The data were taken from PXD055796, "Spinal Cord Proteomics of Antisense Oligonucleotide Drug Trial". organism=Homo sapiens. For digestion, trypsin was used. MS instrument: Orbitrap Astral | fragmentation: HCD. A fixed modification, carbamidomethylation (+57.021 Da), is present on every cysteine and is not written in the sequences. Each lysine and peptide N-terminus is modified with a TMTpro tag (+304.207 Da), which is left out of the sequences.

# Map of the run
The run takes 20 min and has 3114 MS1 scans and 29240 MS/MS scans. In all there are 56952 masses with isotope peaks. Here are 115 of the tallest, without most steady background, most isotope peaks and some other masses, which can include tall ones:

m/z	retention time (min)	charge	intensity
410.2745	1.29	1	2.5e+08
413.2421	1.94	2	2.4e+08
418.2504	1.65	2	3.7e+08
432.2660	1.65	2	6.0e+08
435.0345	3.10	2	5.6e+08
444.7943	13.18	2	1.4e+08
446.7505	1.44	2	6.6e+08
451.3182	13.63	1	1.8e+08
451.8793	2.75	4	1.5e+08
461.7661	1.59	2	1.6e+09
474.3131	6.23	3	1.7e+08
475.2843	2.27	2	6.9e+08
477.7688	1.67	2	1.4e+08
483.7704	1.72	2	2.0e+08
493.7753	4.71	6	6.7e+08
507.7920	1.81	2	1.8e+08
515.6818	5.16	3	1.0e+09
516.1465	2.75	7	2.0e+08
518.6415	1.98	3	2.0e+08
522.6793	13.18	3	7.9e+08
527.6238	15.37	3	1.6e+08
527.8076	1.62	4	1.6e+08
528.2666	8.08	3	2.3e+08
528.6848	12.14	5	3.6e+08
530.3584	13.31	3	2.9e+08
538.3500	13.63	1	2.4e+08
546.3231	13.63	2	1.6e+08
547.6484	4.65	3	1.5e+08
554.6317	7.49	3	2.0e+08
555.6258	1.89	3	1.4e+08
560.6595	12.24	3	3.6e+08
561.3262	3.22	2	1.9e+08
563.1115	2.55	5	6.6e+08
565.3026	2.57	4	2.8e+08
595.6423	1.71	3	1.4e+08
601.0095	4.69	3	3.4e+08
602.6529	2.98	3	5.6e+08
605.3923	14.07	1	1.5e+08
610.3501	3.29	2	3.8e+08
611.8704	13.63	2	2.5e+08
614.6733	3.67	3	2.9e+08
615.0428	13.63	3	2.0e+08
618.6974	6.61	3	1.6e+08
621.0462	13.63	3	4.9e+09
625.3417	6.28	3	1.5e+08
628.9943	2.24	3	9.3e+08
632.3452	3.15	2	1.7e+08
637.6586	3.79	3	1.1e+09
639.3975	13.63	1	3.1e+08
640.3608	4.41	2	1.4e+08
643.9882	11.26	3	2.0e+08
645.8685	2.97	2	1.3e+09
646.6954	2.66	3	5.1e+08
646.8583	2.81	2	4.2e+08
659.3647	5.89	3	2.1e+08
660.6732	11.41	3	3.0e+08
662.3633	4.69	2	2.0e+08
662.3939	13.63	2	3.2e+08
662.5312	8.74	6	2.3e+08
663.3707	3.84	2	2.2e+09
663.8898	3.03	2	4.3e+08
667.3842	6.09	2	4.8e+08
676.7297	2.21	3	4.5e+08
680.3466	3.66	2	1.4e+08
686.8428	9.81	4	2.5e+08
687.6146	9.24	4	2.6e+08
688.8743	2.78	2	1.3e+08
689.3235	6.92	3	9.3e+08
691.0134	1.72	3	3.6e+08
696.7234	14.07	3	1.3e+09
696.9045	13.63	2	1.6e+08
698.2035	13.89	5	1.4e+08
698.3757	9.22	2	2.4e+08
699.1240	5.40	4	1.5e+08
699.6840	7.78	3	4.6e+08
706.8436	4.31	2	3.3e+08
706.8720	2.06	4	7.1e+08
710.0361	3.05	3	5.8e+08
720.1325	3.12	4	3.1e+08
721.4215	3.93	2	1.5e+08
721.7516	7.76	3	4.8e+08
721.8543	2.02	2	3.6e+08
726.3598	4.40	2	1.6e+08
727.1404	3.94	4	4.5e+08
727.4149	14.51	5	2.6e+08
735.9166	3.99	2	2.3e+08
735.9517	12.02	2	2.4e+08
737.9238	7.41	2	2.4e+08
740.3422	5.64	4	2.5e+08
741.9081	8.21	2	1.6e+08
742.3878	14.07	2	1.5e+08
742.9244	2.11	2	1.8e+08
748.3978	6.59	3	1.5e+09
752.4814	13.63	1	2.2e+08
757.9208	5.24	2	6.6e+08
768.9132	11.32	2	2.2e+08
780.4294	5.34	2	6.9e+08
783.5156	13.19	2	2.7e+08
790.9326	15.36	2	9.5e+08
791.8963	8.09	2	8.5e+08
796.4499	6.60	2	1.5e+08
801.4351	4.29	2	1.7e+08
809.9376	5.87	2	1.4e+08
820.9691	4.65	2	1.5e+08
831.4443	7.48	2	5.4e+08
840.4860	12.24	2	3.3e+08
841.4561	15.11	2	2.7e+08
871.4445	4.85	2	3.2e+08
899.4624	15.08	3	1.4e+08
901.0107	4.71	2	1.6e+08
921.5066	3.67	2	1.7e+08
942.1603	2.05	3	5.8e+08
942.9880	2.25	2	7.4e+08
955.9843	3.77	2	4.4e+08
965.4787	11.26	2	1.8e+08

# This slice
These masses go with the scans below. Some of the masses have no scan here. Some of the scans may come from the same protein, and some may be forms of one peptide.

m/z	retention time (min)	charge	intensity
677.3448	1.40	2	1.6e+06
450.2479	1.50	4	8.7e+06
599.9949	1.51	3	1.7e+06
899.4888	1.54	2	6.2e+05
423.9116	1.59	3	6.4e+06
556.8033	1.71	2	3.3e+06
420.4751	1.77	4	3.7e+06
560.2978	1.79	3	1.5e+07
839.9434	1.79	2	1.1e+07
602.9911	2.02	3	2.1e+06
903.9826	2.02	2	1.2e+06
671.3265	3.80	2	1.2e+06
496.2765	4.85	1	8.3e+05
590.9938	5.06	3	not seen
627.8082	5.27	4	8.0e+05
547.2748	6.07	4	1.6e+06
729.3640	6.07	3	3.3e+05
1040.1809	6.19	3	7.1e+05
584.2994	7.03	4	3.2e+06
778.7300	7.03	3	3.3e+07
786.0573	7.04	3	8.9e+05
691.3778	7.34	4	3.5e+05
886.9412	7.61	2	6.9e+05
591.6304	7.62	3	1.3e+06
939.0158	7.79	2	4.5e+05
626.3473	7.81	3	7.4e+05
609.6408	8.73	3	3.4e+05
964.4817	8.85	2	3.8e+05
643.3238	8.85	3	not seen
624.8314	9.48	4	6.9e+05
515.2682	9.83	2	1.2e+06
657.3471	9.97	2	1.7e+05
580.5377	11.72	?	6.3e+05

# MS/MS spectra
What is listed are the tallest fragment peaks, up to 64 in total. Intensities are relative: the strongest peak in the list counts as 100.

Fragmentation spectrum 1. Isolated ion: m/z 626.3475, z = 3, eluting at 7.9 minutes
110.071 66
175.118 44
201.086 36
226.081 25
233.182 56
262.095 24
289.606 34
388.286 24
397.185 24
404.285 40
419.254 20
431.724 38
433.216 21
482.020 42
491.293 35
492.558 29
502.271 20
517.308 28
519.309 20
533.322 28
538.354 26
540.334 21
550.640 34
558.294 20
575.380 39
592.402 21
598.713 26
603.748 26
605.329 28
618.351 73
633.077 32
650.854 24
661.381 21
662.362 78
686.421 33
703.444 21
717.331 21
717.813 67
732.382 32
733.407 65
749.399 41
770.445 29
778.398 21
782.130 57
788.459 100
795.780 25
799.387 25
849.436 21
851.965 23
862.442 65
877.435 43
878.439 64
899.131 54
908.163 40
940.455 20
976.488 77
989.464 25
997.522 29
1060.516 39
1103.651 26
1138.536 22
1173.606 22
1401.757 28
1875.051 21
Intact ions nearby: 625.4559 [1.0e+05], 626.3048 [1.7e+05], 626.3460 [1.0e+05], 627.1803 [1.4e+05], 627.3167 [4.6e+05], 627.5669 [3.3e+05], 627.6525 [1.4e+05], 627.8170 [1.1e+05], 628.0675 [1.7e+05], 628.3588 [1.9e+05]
Top candidate: VEEAENIAVTSGVVR
P(correct): 99%
Source protein: Gamma-synuclein (SNCG, O76070)
Annotated peaks: 175.118 (y1) | 404.285 (b1) | 517.308 (y5) | 533.322 (b2) | 618.351 (y6) | 662.362 (b3) | 733.407 (b4) | 770.445 (y8-H2O) | 788.459 (y8) | 862.442 (b5) | 976.488 (b6)

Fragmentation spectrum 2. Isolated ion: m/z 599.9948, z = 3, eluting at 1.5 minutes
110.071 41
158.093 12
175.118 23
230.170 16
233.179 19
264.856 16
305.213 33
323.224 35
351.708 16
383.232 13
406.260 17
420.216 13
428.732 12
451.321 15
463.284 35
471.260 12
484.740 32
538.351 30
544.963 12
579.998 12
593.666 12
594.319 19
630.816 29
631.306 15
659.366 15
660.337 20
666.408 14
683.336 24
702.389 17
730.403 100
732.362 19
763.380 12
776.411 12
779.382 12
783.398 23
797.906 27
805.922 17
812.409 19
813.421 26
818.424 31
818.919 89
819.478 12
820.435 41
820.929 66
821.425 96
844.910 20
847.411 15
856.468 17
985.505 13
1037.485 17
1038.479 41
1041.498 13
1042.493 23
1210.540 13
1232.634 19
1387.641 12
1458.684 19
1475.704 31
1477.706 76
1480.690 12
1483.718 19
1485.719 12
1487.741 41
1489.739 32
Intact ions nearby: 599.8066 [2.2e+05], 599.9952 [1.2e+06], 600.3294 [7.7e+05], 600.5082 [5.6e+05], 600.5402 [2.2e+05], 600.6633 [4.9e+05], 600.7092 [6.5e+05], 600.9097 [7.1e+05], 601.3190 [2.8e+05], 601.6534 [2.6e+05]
Top candidate: EREHEFQSK
P(correct): 98%
Source protein: V-type proton ATPase subunit G 2 (ATP6V1G2, O95670)
Annotated peaks: 110.071 (imm(H)) | 305.213 (cleaved tag) | 406.260 (a1) | 420.216 (b4-NH3++) | 428.732 (b4++) | 451.321 (y1) | 484.740 (b5-NH3++) | 538.351 (y2) | 594.319 (precursor-NH3+++) | 630.816 (b7++) | 666.408 (y3) | 985.505 (b5)

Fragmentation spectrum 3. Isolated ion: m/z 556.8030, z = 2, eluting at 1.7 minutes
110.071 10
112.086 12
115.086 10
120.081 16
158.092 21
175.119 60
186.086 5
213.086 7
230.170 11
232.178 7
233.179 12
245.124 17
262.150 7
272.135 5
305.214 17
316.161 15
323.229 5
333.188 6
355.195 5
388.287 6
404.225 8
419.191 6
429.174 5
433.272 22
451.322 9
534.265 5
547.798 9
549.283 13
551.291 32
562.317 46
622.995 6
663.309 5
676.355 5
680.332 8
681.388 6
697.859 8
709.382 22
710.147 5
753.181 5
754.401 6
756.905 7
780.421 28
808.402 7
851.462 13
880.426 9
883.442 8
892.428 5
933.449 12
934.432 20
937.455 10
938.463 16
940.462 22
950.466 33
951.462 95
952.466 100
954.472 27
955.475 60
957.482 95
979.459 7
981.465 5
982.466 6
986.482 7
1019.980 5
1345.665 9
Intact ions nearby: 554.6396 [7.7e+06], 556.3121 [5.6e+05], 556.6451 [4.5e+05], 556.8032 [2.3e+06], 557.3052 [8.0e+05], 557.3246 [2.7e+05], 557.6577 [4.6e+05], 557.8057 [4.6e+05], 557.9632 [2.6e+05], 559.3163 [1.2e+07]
Top candidate: QEFAASR
P(correct): 99%
Source protein: Mitochondrial import inner membrane translocase subunit TIM16 (PAM16, Q9Y3D7) (or a close relative)
Annotated peaks: 112.086 (imm(R-NH3)) | 120.081 (imm(F)) | 158.092 (y1-NH3) | 175.119 (y1) | 245.124 (y2-NH3) | 262.150 (y2) | 305.214 (cleaved tag) | 316.161 (y3-NH3) | 333.188 (y3) | 404.225 (y4) | 419.191 (internal EFAA) | 433.272 (b1) | 534.265 (y5-NH3) | 547.798 (precursor-H2O++) | 551.291 (y5) | 562.317 (b2) | 663.309 (y6-NH3) | 680.332 (y6) | 681.388 (a3) | 709.382 (b3) | 780.421 (b4) | 851.462 (b5)

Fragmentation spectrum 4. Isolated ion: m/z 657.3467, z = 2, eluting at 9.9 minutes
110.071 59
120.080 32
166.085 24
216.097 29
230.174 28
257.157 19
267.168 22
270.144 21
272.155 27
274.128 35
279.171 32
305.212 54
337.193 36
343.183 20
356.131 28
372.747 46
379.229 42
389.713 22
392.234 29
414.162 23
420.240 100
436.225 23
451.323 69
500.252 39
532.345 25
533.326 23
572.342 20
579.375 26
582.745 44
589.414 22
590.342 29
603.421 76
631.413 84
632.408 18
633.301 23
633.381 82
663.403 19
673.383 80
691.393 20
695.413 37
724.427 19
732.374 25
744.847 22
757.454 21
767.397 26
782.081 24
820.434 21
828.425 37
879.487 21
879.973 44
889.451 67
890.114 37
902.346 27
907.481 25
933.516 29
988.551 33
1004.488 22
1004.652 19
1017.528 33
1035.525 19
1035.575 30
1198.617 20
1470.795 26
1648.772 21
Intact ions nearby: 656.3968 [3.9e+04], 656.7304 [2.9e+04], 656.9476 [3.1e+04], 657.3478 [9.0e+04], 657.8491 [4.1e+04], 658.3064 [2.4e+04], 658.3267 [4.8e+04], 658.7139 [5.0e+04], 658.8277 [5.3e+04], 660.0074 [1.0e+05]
Top candidate: DLGTESQIF
P(correct): 99%
Source protein: Rab GDP dissociation inhibitor beta (GDI2, P50395)
Annotated peaks: 120.080 (imm(F)) | 166.085 (y1) | 279.171 (y2) | 305.212 (cleaved tag) | 420.240 (b1) | 533.326 (b2) | 572.342 (b3-H2O) | 590.342 (b3) | 673.383 (b4-H2O) | 691.393 (b4) | 820.434 (b5) | 889.451 (b6-H2O) | 907.481 (b6) | 1017.528 (b7-H2O) | 1035.525 (b7)

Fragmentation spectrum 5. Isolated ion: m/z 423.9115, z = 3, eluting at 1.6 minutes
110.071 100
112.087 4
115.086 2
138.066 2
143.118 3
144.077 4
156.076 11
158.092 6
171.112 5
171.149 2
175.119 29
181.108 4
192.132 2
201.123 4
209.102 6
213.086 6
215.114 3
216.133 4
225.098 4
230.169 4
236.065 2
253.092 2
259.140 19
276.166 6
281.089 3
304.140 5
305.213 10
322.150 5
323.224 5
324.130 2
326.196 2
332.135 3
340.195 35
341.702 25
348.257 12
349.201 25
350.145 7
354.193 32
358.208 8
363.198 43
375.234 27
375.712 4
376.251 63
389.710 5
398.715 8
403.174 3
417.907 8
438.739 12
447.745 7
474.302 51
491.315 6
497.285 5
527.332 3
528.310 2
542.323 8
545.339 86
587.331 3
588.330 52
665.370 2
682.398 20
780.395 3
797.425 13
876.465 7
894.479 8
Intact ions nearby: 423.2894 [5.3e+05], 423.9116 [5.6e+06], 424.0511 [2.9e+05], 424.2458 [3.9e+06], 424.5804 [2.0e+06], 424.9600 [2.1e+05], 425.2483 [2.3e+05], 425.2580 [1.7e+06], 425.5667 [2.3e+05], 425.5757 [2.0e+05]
Top candidate: APN[+0.9840]HAVVTR
P(correct): 99%
Source protein: Serotransferrin (TF, P02787)
Annotated peaks: 110.071 (imm(H)) | 112.087 (imm(R-NH3)) | 143.118 (internal AV-CO) | 158.092 (y1-NH3) | 171.112 (internal AV) | 175.119 (y1) | 181.108 (internal HA-CO) | 201.123 (internal VT) | 209.102 (internal HA) | 213.086 (internal PN[+0.9840]) | 225.098 (internal N[+0.9840]H-CO) | 253.092 (internal N[+0.9840]H) | 259.140 (y2-NH3) | 276.166 (y2) | 305.213 (cleaved tag) | 324.130 (internal N[+0.9840]HA) | 341.702 (y6++) | 348.257 (a1) | 350.145 (internal PN[+0.9840]H) | 354.193 (b4-H2O++) | 358.208 (y3-NH3) | 363.198 (b4++) | 375.234 (y3) | 376.251 (b1) | 389.710 (b5-H2O++) | 398.715 (b5++) | 417.907 (precursor-H2O+++) | 438.739 (y8-H2O++) | 447.745 (y8++) | 474.302 (y4) | 527.332 (y5-H2O) | 528.310 (y5-NH3) | 545.339 (y5) | 588.330 (b3) | 665.370 (y6-NH3) | 682.398 (y6) | 780.395 (y7-NH3) | 797.425 (y7) | 876.465 (y8-H2O) | 894.479 (y8)

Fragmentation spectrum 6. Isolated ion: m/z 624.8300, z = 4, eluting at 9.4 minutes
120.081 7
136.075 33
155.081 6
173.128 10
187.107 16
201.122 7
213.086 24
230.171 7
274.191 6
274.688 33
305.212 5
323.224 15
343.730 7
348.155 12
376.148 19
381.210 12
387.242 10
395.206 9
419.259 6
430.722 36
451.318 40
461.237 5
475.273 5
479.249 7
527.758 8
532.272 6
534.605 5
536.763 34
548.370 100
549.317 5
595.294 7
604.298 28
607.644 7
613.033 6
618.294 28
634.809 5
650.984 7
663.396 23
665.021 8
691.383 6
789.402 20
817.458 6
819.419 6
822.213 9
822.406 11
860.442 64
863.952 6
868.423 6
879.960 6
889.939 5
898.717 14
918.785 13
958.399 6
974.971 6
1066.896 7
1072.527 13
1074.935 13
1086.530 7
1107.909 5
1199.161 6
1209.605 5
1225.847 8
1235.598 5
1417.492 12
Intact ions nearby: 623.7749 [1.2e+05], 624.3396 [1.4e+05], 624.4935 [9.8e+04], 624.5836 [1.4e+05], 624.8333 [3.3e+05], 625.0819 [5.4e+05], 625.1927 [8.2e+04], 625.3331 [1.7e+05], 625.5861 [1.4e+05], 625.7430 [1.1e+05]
Top candidate: NTGT[-18.0106]EAPDYLATVDVDPK
P(correct): 15%
Next best: NT[-18.0106]GTEAPDYLATVDVDPK (confidence 15%); NTGTE[-18.0106]APDYLATVDVDPK (confidence 5%)
Source protein: Methanethiol oxidase (SELENBP1, Q13228), if the peptide is right
Annotated peaks for the leading candidate: 136.075 (imm(Y)) | 274.688 (y2++) | 305.212 (cleaved tag) | 376.148 (internal PDY) | 419.259 (b1) | 451.318 (y1) | 548.370 (y2) | 663.396 (y3) | 789.402 (b5) | 860.442 (b6) | 1072.527 (b8) | 1235.598 (b9)

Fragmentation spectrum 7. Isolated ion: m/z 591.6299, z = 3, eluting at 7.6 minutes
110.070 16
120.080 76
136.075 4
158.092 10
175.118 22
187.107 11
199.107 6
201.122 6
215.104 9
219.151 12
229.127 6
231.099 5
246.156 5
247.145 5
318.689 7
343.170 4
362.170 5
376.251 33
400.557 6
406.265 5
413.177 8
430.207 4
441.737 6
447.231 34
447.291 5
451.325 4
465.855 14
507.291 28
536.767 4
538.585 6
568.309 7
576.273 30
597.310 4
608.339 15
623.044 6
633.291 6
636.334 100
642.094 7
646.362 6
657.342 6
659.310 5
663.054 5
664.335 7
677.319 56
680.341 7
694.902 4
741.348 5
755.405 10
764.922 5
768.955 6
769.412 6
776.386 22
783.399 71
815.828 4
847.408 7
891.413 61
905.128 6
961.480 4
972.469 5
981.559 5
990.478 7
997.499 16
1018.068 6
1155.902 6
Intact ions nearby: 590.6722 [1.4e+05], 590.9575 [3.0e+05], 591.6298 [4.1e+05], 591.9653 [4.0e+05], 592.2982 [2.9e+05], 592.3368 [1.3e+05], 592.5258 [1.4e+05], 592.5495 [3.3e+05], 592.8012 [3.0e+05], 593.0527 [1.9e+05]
Top candidate: AMEFVDVTESNAR
P(correct): 99%
Source protein: Glutamine amidotransferase-like class 1 domain-containing protein 1 (GATD1, Q8NB37)
Annotated peaks: 120.080 (imm(F)) | 158.092 (y1-NH3) | 175.118 (y1) | 187.107 (internal VD-CO) | 201.122 (internal VT) | 215.104 (internal VD) | 219.151 (internal FV-CO) | 229.127 (y2-NH3) | 231.099 (internal TE) | 246.156 (y2) | 247.145 (internal FV) | 343.170 (y3-NH3) | 362.170 (internal FVD) | 376.251 (b1) | 430.207 (y4-NH3) | 447.231 (y4) | 507.291 (b2) | 576.273 (y5) | 608.339 (a3) | 636.334 (b3) | 659.310 (y6-H2O) | 677.319 (y6) | 755.405 (a4) | 776.386 (y7) | 783.399 (b4) | 891.413 (y8) | 972.469 (y9-H2O) | 990.478 (y9) | 997.499 (b6)

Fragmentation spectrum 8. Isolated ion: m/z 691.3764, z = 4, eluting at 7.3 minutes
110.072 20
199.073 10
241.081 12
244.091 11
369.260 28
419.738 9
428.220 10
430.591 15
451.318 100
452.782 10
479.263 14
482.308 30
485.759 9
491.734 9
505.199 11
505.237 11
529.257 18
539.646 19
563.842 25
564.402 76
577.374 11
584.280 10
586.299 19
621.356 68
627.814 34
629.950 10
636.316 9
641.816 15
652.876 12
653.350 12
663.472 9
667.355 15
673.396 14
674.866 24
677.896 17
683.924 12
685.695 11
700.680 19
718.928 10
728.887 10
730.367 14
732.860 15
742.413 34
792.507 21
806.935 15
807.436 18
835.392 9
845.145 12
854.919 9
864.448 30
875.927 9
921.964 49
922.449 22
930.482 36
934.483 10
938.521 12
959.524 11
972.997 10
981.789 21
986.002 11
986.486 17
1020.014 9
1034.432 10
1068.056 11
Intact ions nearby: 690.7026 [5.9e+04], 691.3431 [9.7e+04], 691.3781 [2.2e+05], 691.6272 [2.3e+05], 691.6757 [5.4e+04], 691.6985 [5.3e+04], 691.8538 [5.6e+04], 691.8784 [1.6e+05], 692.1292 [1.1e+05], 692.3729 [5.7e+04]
Top candidate: KPEYDLEEDDQEVLK
P(correct): 99%
Source protein: Origin recognition complex subunit 2 (ORC2, Q13416)
Annotated peaks: 244.091 (internal DQ) | 369.260 (b1++) | 451.318 (y1) | 482.308 (b3++) | 563.842 (b4++) | 564.402 (y2) | 621.356 (b5++) | 663.472 (y3) | 677.896 (b6++) | 742.413 (b7++) | 792.507 (y4) | 806.935 (b8++) | 807.436 (b8++ 13C) | 864.448 (b9++) | 921.964 (b10++) | 986.002 (b11++)

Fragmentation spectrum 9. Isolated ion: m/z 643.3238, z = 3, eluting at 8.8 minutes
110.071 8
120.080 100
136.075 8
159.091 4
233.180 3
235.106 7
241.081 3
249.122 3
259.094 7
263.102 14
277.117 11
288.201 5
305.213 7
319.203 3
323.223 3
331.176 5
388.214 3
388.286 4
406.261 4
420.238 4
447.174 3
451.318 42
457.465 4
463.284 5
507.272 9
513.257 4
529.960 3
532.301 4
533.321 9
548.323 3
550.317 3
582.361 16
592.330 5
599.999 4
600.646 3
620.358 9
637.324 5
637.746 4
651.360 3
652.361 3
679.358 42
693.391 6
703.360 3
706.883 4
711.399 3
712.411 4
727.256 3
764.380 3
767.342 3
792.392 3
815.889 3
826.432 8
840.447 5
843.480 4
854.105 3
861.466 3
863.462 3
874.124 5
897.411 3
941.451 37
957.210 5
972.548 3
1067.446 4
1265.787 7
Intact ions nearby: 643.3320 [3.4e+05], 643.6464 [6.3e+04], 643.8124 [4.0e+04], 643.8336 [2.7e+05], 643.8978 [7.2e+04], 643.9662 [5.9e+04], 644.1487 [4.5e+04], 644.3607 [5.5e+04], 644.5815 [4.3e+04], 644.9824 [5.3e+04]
Top candidate: TGSEFDFEEMK
P(correct): 99%
Source protein: Rab GDP dissociation inhibitor beta (GDI2, P50395)
Annotated peaks: 120.080 (imm(F)) | 235.106 (internal FD-CO) | 241.081 (internal EE-H2O) | 249.122 (internal EF-CO) | 259.094 (internal EE) | 263.102 (internal FD) | 277.117 (internal EF) | 305.213 (cleaved tag) | 406.261 (b1) | 451.318 (y1) | 463.284 (b2) | 532.301 (b3-H2O) | 550.317 (b3) | 582.361 (y2) | 637.324 (precursor-H2O+++) | 651.360 (a4) | 679.358 (b4) | 693.391 (y3-H2O) | 711.399 (y3) | 826.432 (b5) | 840.447 (y4) | 941.451 (b6)

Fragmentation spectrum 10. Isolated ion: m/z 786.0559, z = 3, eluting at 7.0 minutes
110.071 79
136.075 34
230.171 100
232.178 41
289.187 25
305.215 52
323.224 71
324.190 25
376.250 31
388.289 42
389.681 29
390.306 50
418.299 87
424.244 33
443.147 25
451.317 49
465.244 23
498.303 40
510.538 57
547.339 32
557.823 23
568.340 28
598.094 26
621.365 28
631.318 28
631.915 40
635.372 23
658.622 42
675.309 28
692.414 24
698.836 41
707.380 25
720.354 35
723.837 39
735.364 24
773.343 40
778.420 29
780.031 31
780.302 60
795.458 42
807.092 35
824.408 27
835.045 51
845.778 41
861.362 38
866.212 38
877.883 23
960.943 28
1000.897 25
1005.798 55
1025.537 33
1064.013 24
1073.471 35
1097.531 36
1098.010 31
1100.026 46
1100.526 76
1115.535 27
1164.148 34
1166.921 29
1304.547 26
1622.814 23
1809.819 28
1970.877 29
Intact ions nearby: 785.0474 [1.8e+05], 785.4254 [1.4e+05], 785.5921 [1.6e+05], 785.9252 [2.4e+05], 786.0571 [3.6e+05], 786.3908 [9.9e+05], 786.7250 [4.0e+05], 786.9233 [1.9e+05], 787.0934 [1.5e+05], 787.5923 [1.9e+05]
Top candidate: IECVSAETTEDCIAK with a sodium ion in place of a proton (+21.982 Da) (unlocalised)
P(correct): 35%
Source protein: Serotransferrin (TF, P02787), if the peptide is right
Annotated peaks: 305.215 (cleaved tag) | 390.306 (a1) | 418.299 (b1) | 451.317 (y1) | 547.339 (b2) | 707.380 (b3) | 723.837 (y10-NH3++) | 795.458 (y4) | 960.943 (y14-H2O++) | 1097.531 (b7-H2O) | 1115.535 (b7) | 1809.819 (y13)

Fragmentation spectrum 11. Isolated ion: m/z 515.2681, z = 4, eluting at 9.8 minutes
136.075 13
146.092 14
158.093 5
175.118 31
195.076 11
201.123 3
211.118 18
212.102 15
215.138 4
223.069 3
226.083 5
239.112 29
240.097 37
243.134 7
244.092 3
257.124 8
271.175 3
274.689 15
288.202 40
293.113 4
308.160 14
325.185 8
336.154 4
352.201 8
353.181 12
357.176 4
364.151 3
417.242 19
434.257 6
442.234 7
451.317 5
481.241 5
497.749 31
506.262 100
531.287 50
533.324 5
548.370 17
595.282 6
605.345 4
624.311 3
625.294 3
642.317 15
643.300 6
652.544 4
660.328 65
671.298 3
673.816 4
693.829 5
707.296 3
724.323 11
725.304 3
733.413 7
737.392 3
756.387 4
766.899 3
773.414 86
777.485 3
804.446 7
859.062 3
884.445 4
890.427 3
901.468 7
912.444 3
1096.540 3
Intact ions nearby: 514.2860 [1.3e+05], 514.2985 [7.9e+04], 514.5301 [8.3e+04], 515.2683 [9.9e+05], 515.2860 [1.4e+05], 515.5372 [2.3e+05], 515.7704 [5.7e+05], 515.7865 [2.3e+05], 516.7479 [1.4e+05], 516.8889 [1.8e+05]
Top candidate: not identified

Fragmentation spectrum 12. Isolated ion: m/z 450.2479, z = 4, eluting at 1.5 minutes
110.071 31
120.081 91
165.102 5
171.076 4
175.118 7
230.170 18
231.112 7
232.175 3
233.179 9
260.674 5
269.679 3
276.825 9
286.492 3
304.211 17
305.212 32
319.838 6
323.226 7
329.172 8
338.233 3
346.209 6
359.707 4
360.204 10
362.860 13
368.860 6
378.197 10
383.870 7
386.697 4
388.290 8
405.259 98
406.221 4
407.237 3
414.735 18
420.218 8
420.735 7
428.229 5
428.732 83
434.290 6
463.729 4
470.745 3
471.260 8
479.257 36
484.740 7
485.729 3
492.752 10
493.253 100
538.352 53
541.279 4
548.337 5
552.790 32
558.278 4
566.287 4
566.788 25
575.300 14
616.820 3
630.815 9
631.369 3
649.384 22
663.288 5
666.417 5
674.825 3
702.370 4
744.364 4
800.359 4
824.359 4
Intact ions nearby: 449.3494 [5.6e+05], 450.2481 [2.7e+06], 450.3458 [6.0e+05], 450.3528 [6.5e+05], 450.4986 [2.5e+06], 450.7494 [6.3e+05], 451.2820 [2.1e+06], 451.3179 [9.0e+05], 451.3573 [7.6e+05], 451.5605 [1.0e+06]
The same neutral mass as scan 2, in a different charge state and at about the same time. The peaks in common include that scan's b4++, b7++, y2 and y3.
Top candidate: EREHEFQSK
P(correct): 90%
Source protein: V-type proton ATPase subunit G 2 (ATP6V1G2, O95670)
Annotated peaks: 110.071 (imm(H)) | 120.081 (imm(F)) | 260.674 (y2-H2O++) | 269.679 (y2++) | 305.212 (cleaved tag) | 329.172 (b5+++) | 360.204 (b3++) | 378.197 (b6+++) | 407.237 (y4++) | 420.218 (b4-NH3++) | 428.732 (b4++) | 434.290 (y1-NH3) | 484.740 (b5-NH3++) | 493.253 (b5++) | 538.352 (y2) | 558.278 (b6-NH3++) | 566.788 (b6++) | 630.815 (b7++) | 649.384 (y3-NH3) | 666.417 (y3) | 702.370 (b3-NH3)

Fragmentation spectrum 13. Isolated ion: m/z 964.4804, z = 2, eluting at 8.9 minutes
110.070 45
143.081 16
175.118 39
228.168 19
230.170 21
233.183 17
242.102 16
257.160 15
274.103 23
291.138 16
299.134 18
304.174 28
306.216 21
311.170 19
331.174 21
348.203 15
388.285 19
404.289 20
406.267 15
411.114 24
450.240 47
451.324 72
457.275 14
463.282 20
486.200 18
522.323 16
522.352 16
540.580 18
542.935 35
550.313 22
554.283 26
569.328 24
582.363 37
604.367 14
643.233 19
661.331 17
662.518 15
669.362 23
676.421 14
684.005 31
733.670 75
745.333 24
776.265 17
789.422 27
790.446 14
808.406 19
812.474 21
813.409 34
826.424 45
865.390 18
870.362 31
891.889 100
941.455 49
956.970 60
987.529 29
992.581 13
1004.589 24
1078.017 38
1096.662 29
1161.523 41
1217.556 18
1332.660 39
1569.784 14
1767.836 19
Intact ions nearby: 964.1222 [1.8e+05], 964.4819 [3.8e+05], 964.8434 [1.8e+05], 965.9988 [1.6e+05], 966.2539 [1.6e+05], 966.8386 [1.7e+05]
The same neutral mass as scan 9, in a different charge state and at about the same time. The peaks in common include scan 9's b1, b2, b3, b5, b6, y1 and y2.
Top candidate: TGSEFDFEEMK
P(correct): 99%
Source protein: Rab GDP dissociation inhibitor beta (GDI2, P50395)
Annotated peaks: 406.267 (b1) | 451.324 (y1) | 463.282 (b2) | 522.323 (a3) | 550.313 (b3) | 582.363 (y2) | 808.406 (b5-H2O) | 826.424 (b5) | 941.455 (b6) | 987.529 (y5) | 1217.556 (b8)

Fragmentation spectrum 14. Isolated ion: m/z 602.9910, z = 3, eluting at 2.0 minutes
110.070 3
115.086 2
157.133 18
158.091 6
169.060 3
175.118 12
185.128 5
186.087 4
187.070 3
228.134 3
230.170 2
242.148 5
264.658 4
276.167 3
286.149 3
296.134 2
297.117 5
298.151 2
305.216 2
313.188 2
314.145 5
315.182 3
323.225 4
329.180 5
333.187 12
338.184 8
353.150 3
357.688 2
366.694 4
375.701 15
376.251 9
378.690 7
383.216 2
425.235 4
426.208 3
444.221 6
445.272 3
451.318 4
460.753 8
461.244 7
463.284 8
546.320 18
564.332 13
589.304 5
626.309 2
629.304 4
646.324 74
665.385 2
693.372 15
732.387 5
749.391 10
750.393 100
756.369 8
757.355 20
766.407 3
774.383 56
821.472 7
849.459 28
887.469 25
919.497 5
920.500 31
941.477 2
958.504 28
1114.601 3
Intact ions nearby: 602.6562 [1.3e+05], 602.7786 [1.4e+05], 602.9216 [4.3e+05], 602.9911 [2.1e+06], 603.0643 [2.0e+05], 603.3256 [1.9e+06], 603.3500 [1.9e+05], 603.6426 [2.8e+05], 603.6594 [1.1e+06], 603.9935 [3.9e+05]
Top candidate: ASTEGVAIQGQQGTR
P(correct): 99%
Source protein: Nuclear pore complex protein Nup205 (NUP205, Q92621)
Annotated peaks: 157.133 (internal AI-CO) | 158.091 (y1-NH3) | 169.060 (internal EG-H2O) | 175.118 (y1) | 185.128 (internal AI) | 186.087 (internal QG) | 187.070 (internal EG) | 228.134 (internal GVA) | 242.148 (internal IQ) | 276.167 (y2) | 286.149 (y5-H2O++) | 305.216 (cleaved tag) | 313.188 (internal AIQ) | 314.145 (internal QGQ) | 315.182 (y3-H2O) | 333.187 (y3) | 376.251 (b1) | 378.690 (y7-H2O++) | 444.221 (y4-NH3) | 445.272 (b2-H2O) | 461.244 (y4) | 463.284 (b2) | 546.320 (b3-H2O) | 564.332 (b3) | 589.304 (y5) | 629.304 (y6-NH3) | 646.324 (y6) | 693.372 (b4) | 732.387 (b5-H2O) | 750.393 (b5) | 756.369 (y7-H2O) | 757.355 (y7-NH3) | 774.383 (y7) | 821.472 (a6) | 849.459 (b6) | 887.469 (y8) | 920.500 (b7) | 941.477 (y9-NH3) | 958.504 (y9) | 1114.601 (y11)

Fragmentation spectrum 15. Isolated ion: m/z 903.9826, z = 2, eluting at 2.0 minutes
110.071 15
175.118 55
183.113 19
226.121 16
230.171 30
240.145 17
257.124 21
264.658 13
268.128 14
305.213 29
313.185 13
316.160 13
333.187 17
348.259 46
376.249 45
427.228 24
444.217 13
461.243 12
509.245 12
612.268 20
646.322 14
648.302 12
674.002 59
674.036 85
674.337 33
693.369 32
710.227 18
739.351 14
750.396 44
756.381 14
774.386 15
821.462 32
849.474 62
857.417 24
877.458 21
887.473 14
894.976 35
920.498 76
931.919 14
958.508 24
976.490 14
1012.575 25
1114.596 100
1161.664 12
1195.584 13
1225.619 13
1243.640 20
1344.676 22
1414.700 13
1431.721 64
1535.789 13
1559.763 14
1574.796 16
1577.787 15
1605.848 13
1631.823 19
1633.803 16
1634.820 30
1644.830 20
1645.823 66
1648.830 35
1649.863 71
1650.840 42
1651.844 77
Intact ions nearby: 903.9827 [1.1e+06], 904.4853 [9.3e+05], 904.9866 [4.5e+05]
The same neutral mass as scan 14, at another charge and at about the same time. The peaks in common include scan 14's y1, y3, y4, y6, y7, y8, y9 and y11.
Top candidate: ASTEGVAIQGQQGTR
P(correct): 99%
Source protein: Nuclear pore complex protein Nup205 (NUP205, Q92621)
Annotated peaks: 175.118 (y1) | 257.124 (internal QQ) | 305.213 (cleaved tag) | 313.185 (internal AIQ) | 316.160 (y3-NH3) | 333.187 (y3) | 348.259 (a1) | 376.249 (b1) | 427.228 (internal IQGQ) | 444.217 (y4-NH3) | 461.243 (y4) | 646.322 (y6) | 693.369 (b4) | 750.396 (b5) | 756.381 (y7-H2O) | 774.386 (y7) | 849.474 (b6) | 887.473 (y8) | 894.976 (precursor-H2O++) | 920.498 (b7) | 958.508 (y9) | 1114.596 (y11) | 1225.619 (y12-H2O) | 1243.640 (y12) | 1344.676 (y13) | 1414.700 (y14-NH3) | 1431.721 (y14)

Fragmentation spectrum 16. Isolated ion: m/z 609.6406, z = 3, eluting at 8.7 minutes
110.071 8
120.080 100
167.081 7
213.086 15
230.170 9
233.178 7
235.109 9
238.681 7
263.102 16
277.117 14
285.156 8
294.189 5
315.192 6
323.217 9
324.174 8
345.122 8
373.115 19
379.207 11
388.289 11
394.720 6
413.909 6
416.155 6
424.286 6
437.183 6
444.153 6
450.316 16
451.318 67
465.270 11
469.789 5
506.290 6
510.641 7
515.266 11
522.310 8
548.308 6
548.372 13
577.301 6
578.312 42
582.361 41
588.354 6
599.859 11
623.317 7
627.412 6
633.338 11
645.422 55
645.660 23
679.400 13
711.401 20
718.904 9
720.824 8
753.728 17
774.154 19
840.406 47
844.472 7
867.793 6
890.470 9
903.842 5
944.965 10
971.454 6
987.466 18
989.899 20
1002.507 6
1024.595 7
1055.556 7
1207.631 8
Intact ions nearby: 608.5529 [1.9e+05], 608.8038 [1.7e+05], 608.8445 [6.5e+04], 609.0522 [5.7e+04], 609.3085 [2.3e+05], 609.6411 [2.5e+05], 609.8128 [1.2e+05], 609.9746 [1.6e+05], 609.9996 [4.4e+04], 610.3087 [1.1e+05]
Relative to scan 13, the neutral mass is about 101.05 Da lighter. Shared peaks include that scan's y1 and y2. Moved by the same mass: scan 13's b6 to 840.406 (b5 here).
Top candidate: GSEFDFEEMK
P(correct): 99%
Source protein: Rab GDP dissociation inhibitor beta (GDI2, P50395)
Annotated peaks: 120.080 (imm(F)) | 451.318 (y1) | 578.312 (b3) | 582.361 (y2) | 711.401 (y3) | 840.406 (b5) | 987.466 (b6)

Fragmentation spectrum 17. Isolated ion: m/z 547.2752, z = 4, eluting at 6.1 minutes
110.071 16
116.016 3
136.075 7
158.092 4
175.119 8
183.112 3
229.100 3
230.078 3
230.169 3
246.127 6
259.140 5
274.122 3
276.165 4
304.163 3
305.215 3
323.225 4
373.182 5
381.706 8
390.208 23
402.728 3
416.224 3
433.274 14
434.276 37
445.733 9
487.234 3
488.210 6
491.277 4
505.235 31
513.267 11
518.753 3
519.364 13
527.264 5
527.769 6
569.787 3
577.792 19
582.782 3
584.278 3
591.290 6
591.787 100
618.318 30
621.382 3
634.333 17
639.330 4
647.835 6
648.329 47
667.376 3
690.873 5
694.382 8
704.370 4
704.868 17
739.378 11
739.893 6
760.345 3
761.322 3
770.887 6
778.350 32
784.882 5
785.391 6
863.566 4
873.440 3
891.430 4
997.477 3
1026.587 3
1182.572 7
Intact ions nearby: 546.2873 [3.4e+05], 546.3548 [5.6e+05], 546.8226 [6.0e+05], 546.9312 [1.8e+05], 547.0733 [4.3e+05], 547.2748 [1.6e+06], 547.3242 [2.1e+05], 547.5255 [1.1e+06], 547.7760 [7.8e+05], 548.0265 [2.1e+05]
Top candidate: ADRDQYELLCLDNTR
P(correct): 99%
Source protein: Serotransferrin (TF, P02787)
Annotated peaks: 136.075 (imm(Y)) | 158.092 (y1-NH3) | 175.119 (y1) | 230.078 (internal DN) | 246.127 (internal LC-CO) | 259.140 (y2-NH3) | 274.122 (internal LC) | 276.165 (y2) | 305.215 (cleaved tag) | 373.182 (y3-NH3) | 381.706 (b4++) | 390.208 (y3) | 445.733 (b5++) | 488.210 (y4-NH3) | 491.277 (b2) | 505.235 (y4) | 518.753 (b6-NH3++) | 527.264 (b6++) | 527.769 (b6++ 13C) | 582.782 (b7-H2O++) | 591.787 (b7++) | 618.318 (y5) | 639.330 (b8-H2O++) | 648.329 (b8++) | 704.868 (b9++) | 760.345 (y6-H2O) | 761.322 (y6-NH3) | 778.350 (y6) | 784.882 (b10++) | 873.440 (b5-NH3) | 891.430 (y7) | 997.477 (b14-H2O++) | 1182.572 (b7)

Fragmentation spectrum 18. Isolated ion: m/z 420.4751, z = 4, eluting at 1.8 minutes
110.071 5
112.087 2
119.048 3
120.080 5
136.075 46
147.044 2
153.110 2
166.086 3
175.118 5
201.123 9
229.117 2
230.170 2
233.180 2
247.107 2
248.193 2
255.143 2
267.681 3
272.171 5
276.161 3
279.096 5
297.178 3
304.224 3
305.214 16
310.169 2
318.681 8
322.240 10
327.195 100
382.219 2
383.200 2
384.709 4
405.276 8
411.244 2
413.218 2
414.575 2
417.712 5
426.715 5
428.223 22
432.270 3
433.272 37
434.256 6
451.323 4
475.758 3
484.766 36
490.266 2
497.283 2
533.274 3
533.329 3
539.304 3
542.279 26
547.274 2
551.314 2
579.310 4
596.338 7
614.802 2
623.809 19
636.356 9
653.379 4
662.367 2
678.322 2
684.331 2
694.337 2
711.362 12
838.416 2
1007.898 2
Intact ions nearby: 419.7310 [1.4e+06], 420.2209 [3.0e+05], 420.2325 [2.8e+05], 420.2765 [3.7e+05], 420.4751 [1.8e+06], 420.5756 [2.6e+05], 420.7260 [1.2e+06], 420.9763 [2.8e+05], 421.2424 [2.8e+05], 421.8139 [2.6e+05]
Top candidate: QYDISDPQRPR
P(correct): 99%
Source protein: Methanethiol oxidase (SELENBP1, Q13228)
Annotated peaks: 112.087 (imm(R-NH3)) | 136.075 (imm(Y)) | 175.118 (y1) | 201.123 (internal IS) | 229.117 (internal DI) | 255.143 (y2-NH3) | 272.171 (y2) | 279.096 (internal YD) | 305.214 (cleaved tag) | 318.681 (y5-NH3++) | 327.195 (y5++) | 382.219 (internal PQR) | 384.709 (y6++) | 405.276 (a1) | 411.244 (y3-NH3) | 428.223 (y7++) | 433.272 (b1) | 475.758 (y8-H2O++) | 484.766 (y8++) | 533.274 (y9-H2O++) | 539.304 (y4-NH3) | 542.279 (y9++) | 579.310 (b2-NH3) | 596.338 (b2) | 614.802 (y10-H2O++) | 623.809 (y10++) | 636.356 (y5-NH3) | 653.379 (y5) | 694.337 (b3-NH3) | 711.362 (b3) | 838.416 (y7-NH3)

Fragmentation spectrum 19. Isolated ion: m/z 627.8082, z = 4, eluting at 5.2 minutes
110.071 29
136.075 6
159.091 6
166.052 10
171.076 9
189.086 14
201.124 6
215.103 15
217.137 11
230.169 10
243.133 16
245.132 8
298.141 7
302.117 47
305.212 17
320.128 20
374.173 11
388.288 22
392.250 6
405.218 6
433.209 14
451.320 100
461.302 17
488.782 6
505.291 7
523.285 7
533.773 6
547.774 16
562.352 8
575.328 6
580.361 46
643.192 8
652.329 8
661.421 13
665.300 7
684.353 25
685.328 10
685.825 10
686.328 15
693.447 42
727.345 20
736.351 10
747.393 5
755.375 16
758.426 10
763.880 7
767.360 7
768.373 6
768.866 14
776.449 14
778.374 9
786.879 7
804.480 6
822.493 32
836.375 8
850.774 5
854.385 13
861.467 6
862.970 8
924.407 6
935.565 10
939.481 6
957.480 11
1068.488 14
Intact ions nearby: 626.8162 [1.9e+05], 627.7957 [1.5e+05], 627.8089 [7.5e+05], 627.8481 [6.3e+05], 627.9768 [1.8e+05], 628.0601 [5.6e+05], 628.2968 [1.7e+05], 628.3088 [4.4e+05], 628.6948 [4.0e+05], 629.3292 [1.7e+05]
Top candidate: TYDATTHFETTCDD[-18.0106]IK
P(correct): 85%
Source protein: Rab GDP dissociation inhibitor beta (GDI2, P50395)
Annotated peaks: 110.071 (imm(H)) | 136.075 (imm(Y)) | 305.212 (cleaved tag) | 451.320 (y1) | 547.774 (b7++) | 661.421 (y3) | 684.353 (b3) | 685.825 (b9++) | 686.328 (b9++ 13C) | 727.345 (b10-H2O++) | 736.351 (b10++) | 758.426 (y4-H2O) | 767.360 (y10-H2O++) | 776.449 (y4) | 786.879 (b11++) | 924.407 (b13++) | 939.481 (b6-H2O) | 957.480 (b6)

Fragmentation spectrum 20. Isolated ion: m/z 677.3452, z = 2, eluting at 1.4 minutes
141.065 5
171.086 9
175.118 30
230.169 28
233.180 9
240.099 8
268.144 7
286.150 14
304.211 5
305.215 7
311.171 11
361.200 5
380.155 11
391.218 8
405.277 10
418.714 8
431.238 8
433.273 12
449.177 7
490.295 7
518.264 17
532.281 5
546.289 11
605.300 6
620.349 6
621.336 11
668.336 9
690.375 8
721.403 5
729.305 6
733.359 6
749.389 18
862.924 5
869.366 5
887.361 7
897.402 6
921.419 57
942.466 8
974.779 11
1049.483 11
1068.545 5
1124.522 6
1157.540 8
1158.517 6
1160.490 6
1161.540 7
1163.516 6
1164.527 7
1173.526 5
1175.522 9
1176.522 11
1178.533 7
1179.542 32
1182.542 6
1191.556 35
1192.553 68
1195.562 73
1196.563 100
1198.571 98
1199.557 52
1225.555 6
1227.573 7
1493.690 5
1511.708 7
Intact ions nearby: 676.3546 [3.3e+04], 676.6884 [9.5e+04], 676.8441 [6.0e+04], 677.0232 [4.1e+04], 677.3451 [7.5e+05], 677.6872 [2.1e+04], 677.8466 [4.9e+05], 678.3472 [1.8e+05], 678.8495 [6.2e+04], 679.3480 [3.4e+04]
Top candidate: QGMQSSQQR
P(correct): 99%
Source protein: V-type proton ATPase subunit G 2 (ATP6V1G2, O95670)
Annotated peaks: 175.118 (y1) | 286.150 (y2-NH3) | 305.215 (cleaved tag) | 405.277 (a1) | 431.238 (y3) | 433.273 (b1) | 490.295 (b2) | 518.264 (y4) | 605.300 (y5) | 621.336 (b3) | 668.336 (precursor-H2O++) | 721.403 (a4) | 733.359 (y6) | 749.389 (b4) | 921.419 (y8)

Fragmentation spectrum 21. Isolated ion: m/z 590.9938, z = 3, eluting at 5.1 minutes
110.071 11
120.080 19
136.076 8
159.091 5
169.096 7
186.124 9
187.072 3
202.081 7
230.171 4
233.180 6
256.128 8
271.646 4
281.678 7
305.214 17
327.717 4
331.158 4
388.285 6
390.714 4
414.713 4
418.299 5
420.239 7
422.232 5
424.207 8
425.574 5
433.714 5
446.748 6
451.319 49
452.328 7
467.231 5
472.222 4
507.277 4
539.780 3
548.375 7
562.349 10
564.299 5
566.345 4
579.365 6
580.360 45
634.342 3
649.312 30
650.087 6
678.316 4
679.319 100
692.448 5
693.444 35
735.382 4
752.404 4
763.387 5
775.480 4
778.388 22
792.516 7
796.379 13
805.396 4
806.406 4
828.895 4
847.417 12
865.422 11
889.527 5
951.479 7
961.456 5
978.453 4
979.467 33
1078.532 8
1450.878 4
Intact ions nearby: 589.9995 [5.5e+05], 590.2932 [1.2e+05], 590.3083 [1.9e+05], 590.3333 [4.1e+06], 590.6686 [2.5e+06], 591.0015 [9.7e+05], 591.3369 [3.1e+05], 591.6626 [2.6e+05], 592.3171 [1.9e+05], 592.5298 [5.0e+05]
Top candidate: DSGDVSNVIEK
P(correct): 99%
Source protein: Rho-related BTB domain-containing protein 3 (RHOBTB3, O94955)
Annotated peaks: 202.081 (internal SN) | 281.678 (y2-H2O++) | 305.214 (cleaved tag) | 420.239 (b1) | 451.319 (y1) | 507.277 (b2) | 562.349 (y2-H2O) | 564.299 (b3) | 580.360 (y2) | 679.319 (b4) | 693.444 (y3) | 775.480 (y4-NH3) | 778.388 (b5) | 792.516 (y4) | 847.417 (b6-H2O) | 865.422 (b6) | 889.527 (y5-NH3) | 961.456 (b7-H2O) | 979.467 (b7) | 1078.532 (b8)

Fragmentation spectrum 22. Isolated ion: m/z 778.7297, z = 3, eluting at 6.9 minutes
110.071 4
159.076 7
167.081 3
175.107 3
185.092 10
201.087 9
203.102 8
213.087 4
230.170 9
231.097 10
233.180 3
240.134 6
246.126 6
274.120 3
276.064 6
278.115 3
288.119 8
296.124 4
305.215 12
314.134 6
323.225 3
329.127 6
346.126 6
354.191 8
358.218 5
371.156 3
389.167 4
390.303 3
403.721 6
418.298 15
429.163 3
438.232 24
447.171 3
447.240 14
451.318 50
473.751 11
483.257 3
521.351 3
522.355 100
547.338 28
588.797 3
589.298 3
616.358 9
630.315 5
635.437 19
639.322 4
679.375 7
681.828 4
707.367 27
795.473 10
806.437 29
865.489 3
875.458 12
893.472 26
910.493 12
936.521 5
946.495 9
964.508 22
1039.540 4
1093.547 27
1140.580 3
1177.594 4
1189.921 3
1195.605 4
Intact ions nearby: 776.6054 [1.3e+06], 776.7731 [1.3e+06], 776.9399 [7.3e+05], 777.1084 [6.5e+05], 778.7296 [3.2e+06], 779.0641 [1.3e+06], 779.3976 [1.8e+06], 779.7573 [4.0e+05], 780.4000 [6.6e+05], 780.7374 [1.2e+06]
Top candidate: IECVSAETTEDCIAK
P(correct): 99%
Source protein: Serotransferrin (TF, P02787)
Annotated peaks: 159.076 (internal SA) | 175.107 (internal TT-CO) | 185.092 (internal TT-H2O) | 201.087 (internal AE) | 203.102 (internal TT) | 213.087 (internal ET-H2O) | 231.097 (internal ET) | 246.126 (internal CI-CO) | 274.120 (internal CI) | 276.064 (internal DC) | 288.119 (internal SAE) | 305.215 (cleaved tag) | 346.126 (internal TED) | 389.167 (internal SAET) | 390.303 (a1) | 418.298 (b1) | 447.171 (internal TTED) | 447.240 (y5-NH3++) | 451.318 (y1) | 522.355 (y2) | 547.338 (b2) | 635.437 (y3) | 679.375 (a3) | 707.367 (b3) | 795.473 (y4) | 806.437 (b4) | 875.458 (b5-H2O) | 893.472 (b5) | 910.493 (y5) | 946.495 (b6-H2O) | 964.508 (b6) | 1039.540 (y6) | 1093.547 (b7) | 1140.580 (y7)

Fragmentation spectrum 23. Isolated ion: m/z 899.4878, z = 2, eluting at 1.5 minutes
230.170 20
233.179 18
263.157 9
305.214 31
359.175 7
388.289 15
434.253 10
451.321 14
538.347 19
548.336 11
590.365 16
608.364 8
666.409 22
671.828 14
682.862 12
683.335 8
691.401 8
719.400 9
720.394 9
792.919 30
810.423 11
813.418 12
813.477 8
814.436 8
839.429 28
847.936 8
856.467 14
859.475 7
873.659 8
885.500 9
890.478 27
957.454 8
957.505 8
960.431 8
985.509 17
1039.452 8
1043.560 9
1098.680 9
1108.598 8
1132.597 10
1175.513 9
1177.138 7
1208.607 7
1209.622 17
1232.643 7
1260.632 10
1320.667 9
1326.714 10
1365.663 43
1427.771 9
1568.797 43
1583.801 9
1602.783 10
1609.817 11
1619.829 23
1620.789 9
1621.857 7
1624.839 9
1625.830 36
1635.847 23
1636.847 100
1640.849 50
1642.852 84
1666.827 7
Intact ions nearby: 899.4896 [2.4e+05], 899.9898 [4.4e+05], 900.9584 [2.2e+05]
Same neutral mass as scan 2, in a different charge state and at about the same time. The peaks in common include scan 2's b5, y1, y2 and y3.
Top candidate: EREHEFQSK
P(correct): 99%
Source protein: V-type proton ATPase subunit G 2 (ATP6V1G2, O95670)
Annotated peaks: 305.214 (cleaved tag) | 434.253 (b1) | 451.321 (y1) | 538.347 (y2) | 590.365 (b2) | 666.409 (y3) | 682.862 (y8++) | 691.401 (a3) | 719.400 (b3) | 813.477 (y4) | 839.429 (b4-NH3) | 856.467 (b4) | 890.478 (precursor-H2O++) | 957.505 (a5) | 985.509 (b5) | 1208.607 (y7) | 1260.632 (b7)

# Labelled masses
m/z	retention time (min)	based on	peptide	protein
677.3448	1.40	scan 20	QGMQSSQQR	ATP6V1G2
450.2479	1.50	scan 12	EREHEFQSK	ATP6V1G2
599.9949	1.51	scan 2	EREHEFQSK	ATP6V1G2
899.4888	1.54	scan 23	EREHEFQSK	ATP6V1G2
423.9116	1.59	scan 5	APN[+0.9840]HAVVTR	TF
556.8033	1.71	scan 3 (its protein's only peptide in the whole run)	QEFAASR	PAM16 (or a close relative) (rests on one peptide)
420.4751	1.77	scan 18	QYDISDPQRPR	SELENBP1
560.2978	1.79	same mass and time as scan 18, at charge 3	QYDISDPQRPR	SELENBP1
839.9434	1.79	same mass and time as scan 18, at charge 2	QYDISDPQRPR	SELENBP1
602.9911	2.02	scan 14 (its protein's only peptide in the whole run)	ASTEGVAIQGQQGTR	NUP205 (rests on one peptide)
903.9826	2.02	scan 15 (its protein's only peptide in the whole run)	ASTEGVAIQGQQGTR	NUP205 (rests on one peptide)
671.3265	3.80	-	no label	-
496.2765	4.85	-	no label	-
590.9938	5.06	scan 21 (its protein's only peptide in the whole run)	DSGDVSNVIEK	RHOBTB3 (rests on one peptide)
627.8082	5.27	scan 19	TYDATTHFETTCDD[-18.0106]IK	GDI2
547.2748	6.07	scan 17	ADRDQYELLCLDNTR	TF
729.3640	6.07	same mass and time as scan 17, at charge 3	ADRDQYELLCLDNTR	TF
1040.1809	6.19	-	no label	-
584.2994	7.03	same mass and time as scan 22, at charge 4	IECVSAETTEDCIAK	TF
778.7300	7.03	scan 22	IECVSAETTEDCIAK	TF
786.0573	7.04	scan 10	IECVSAETTEDCIAK plus a sodium ion in place of a proton (+21.982 Da), site not determined (only a guess)	TF, if the peptide is right
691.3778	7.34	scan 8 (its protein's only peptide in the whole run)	KPEYDLEEDDQEVLK	ORC2 (rests on one peptide)
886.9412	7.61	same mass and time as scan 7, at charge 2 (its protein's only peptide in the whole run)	AMEFVDVTESNAR	GATD1 (rests on one peptide)
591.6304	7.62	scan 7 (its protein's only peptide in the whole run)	AMEFVDVTESNAR	GATD1 (rests on one peptide)
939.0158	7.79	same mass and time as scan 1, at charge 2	VEEAENIAVTSGVVR	SNCG
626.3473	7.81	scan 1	VEEAENIAVTSGVVR	SNCG
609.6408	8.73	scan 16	GSEFDFEEMK	GDI2
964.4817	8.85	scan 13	TGSEFDFEEMK	GDI2
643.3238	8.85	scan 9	TGSEFDFEEMK	GDI2
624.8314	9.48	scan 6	NTGT[-18.0106]EAPDYLATVDVDPK (only a guess)	SELENBP1, if the peptide is right
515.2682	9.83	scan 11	no label	-
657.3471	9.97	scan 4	DLGTESQIF	GDI2
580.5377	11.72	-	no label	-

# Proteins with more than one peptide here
- Scans 2, 12, 20 and 23: 2 peptides of V-type proton ATPase subunit G 2 (ATP6V1G2, O95670). These scans cover residues 50-58 and 82-90 of its 118 residues.
- Scans 4, 9, 13, 16 and 19: 4 peptides of Rab GDP dissociation inhibitor beta (GDI2, P50395). These scans cover residues 391-399, 403-418 and 425-435 of its 445 residues.
- Scans 5, 17 and 22: 3 peptides of Serotransferrin (TF, P02787). These scans cover residues 237-251, 385-399 and 601-609 of its 698 residues. Scan 10 may belong here too.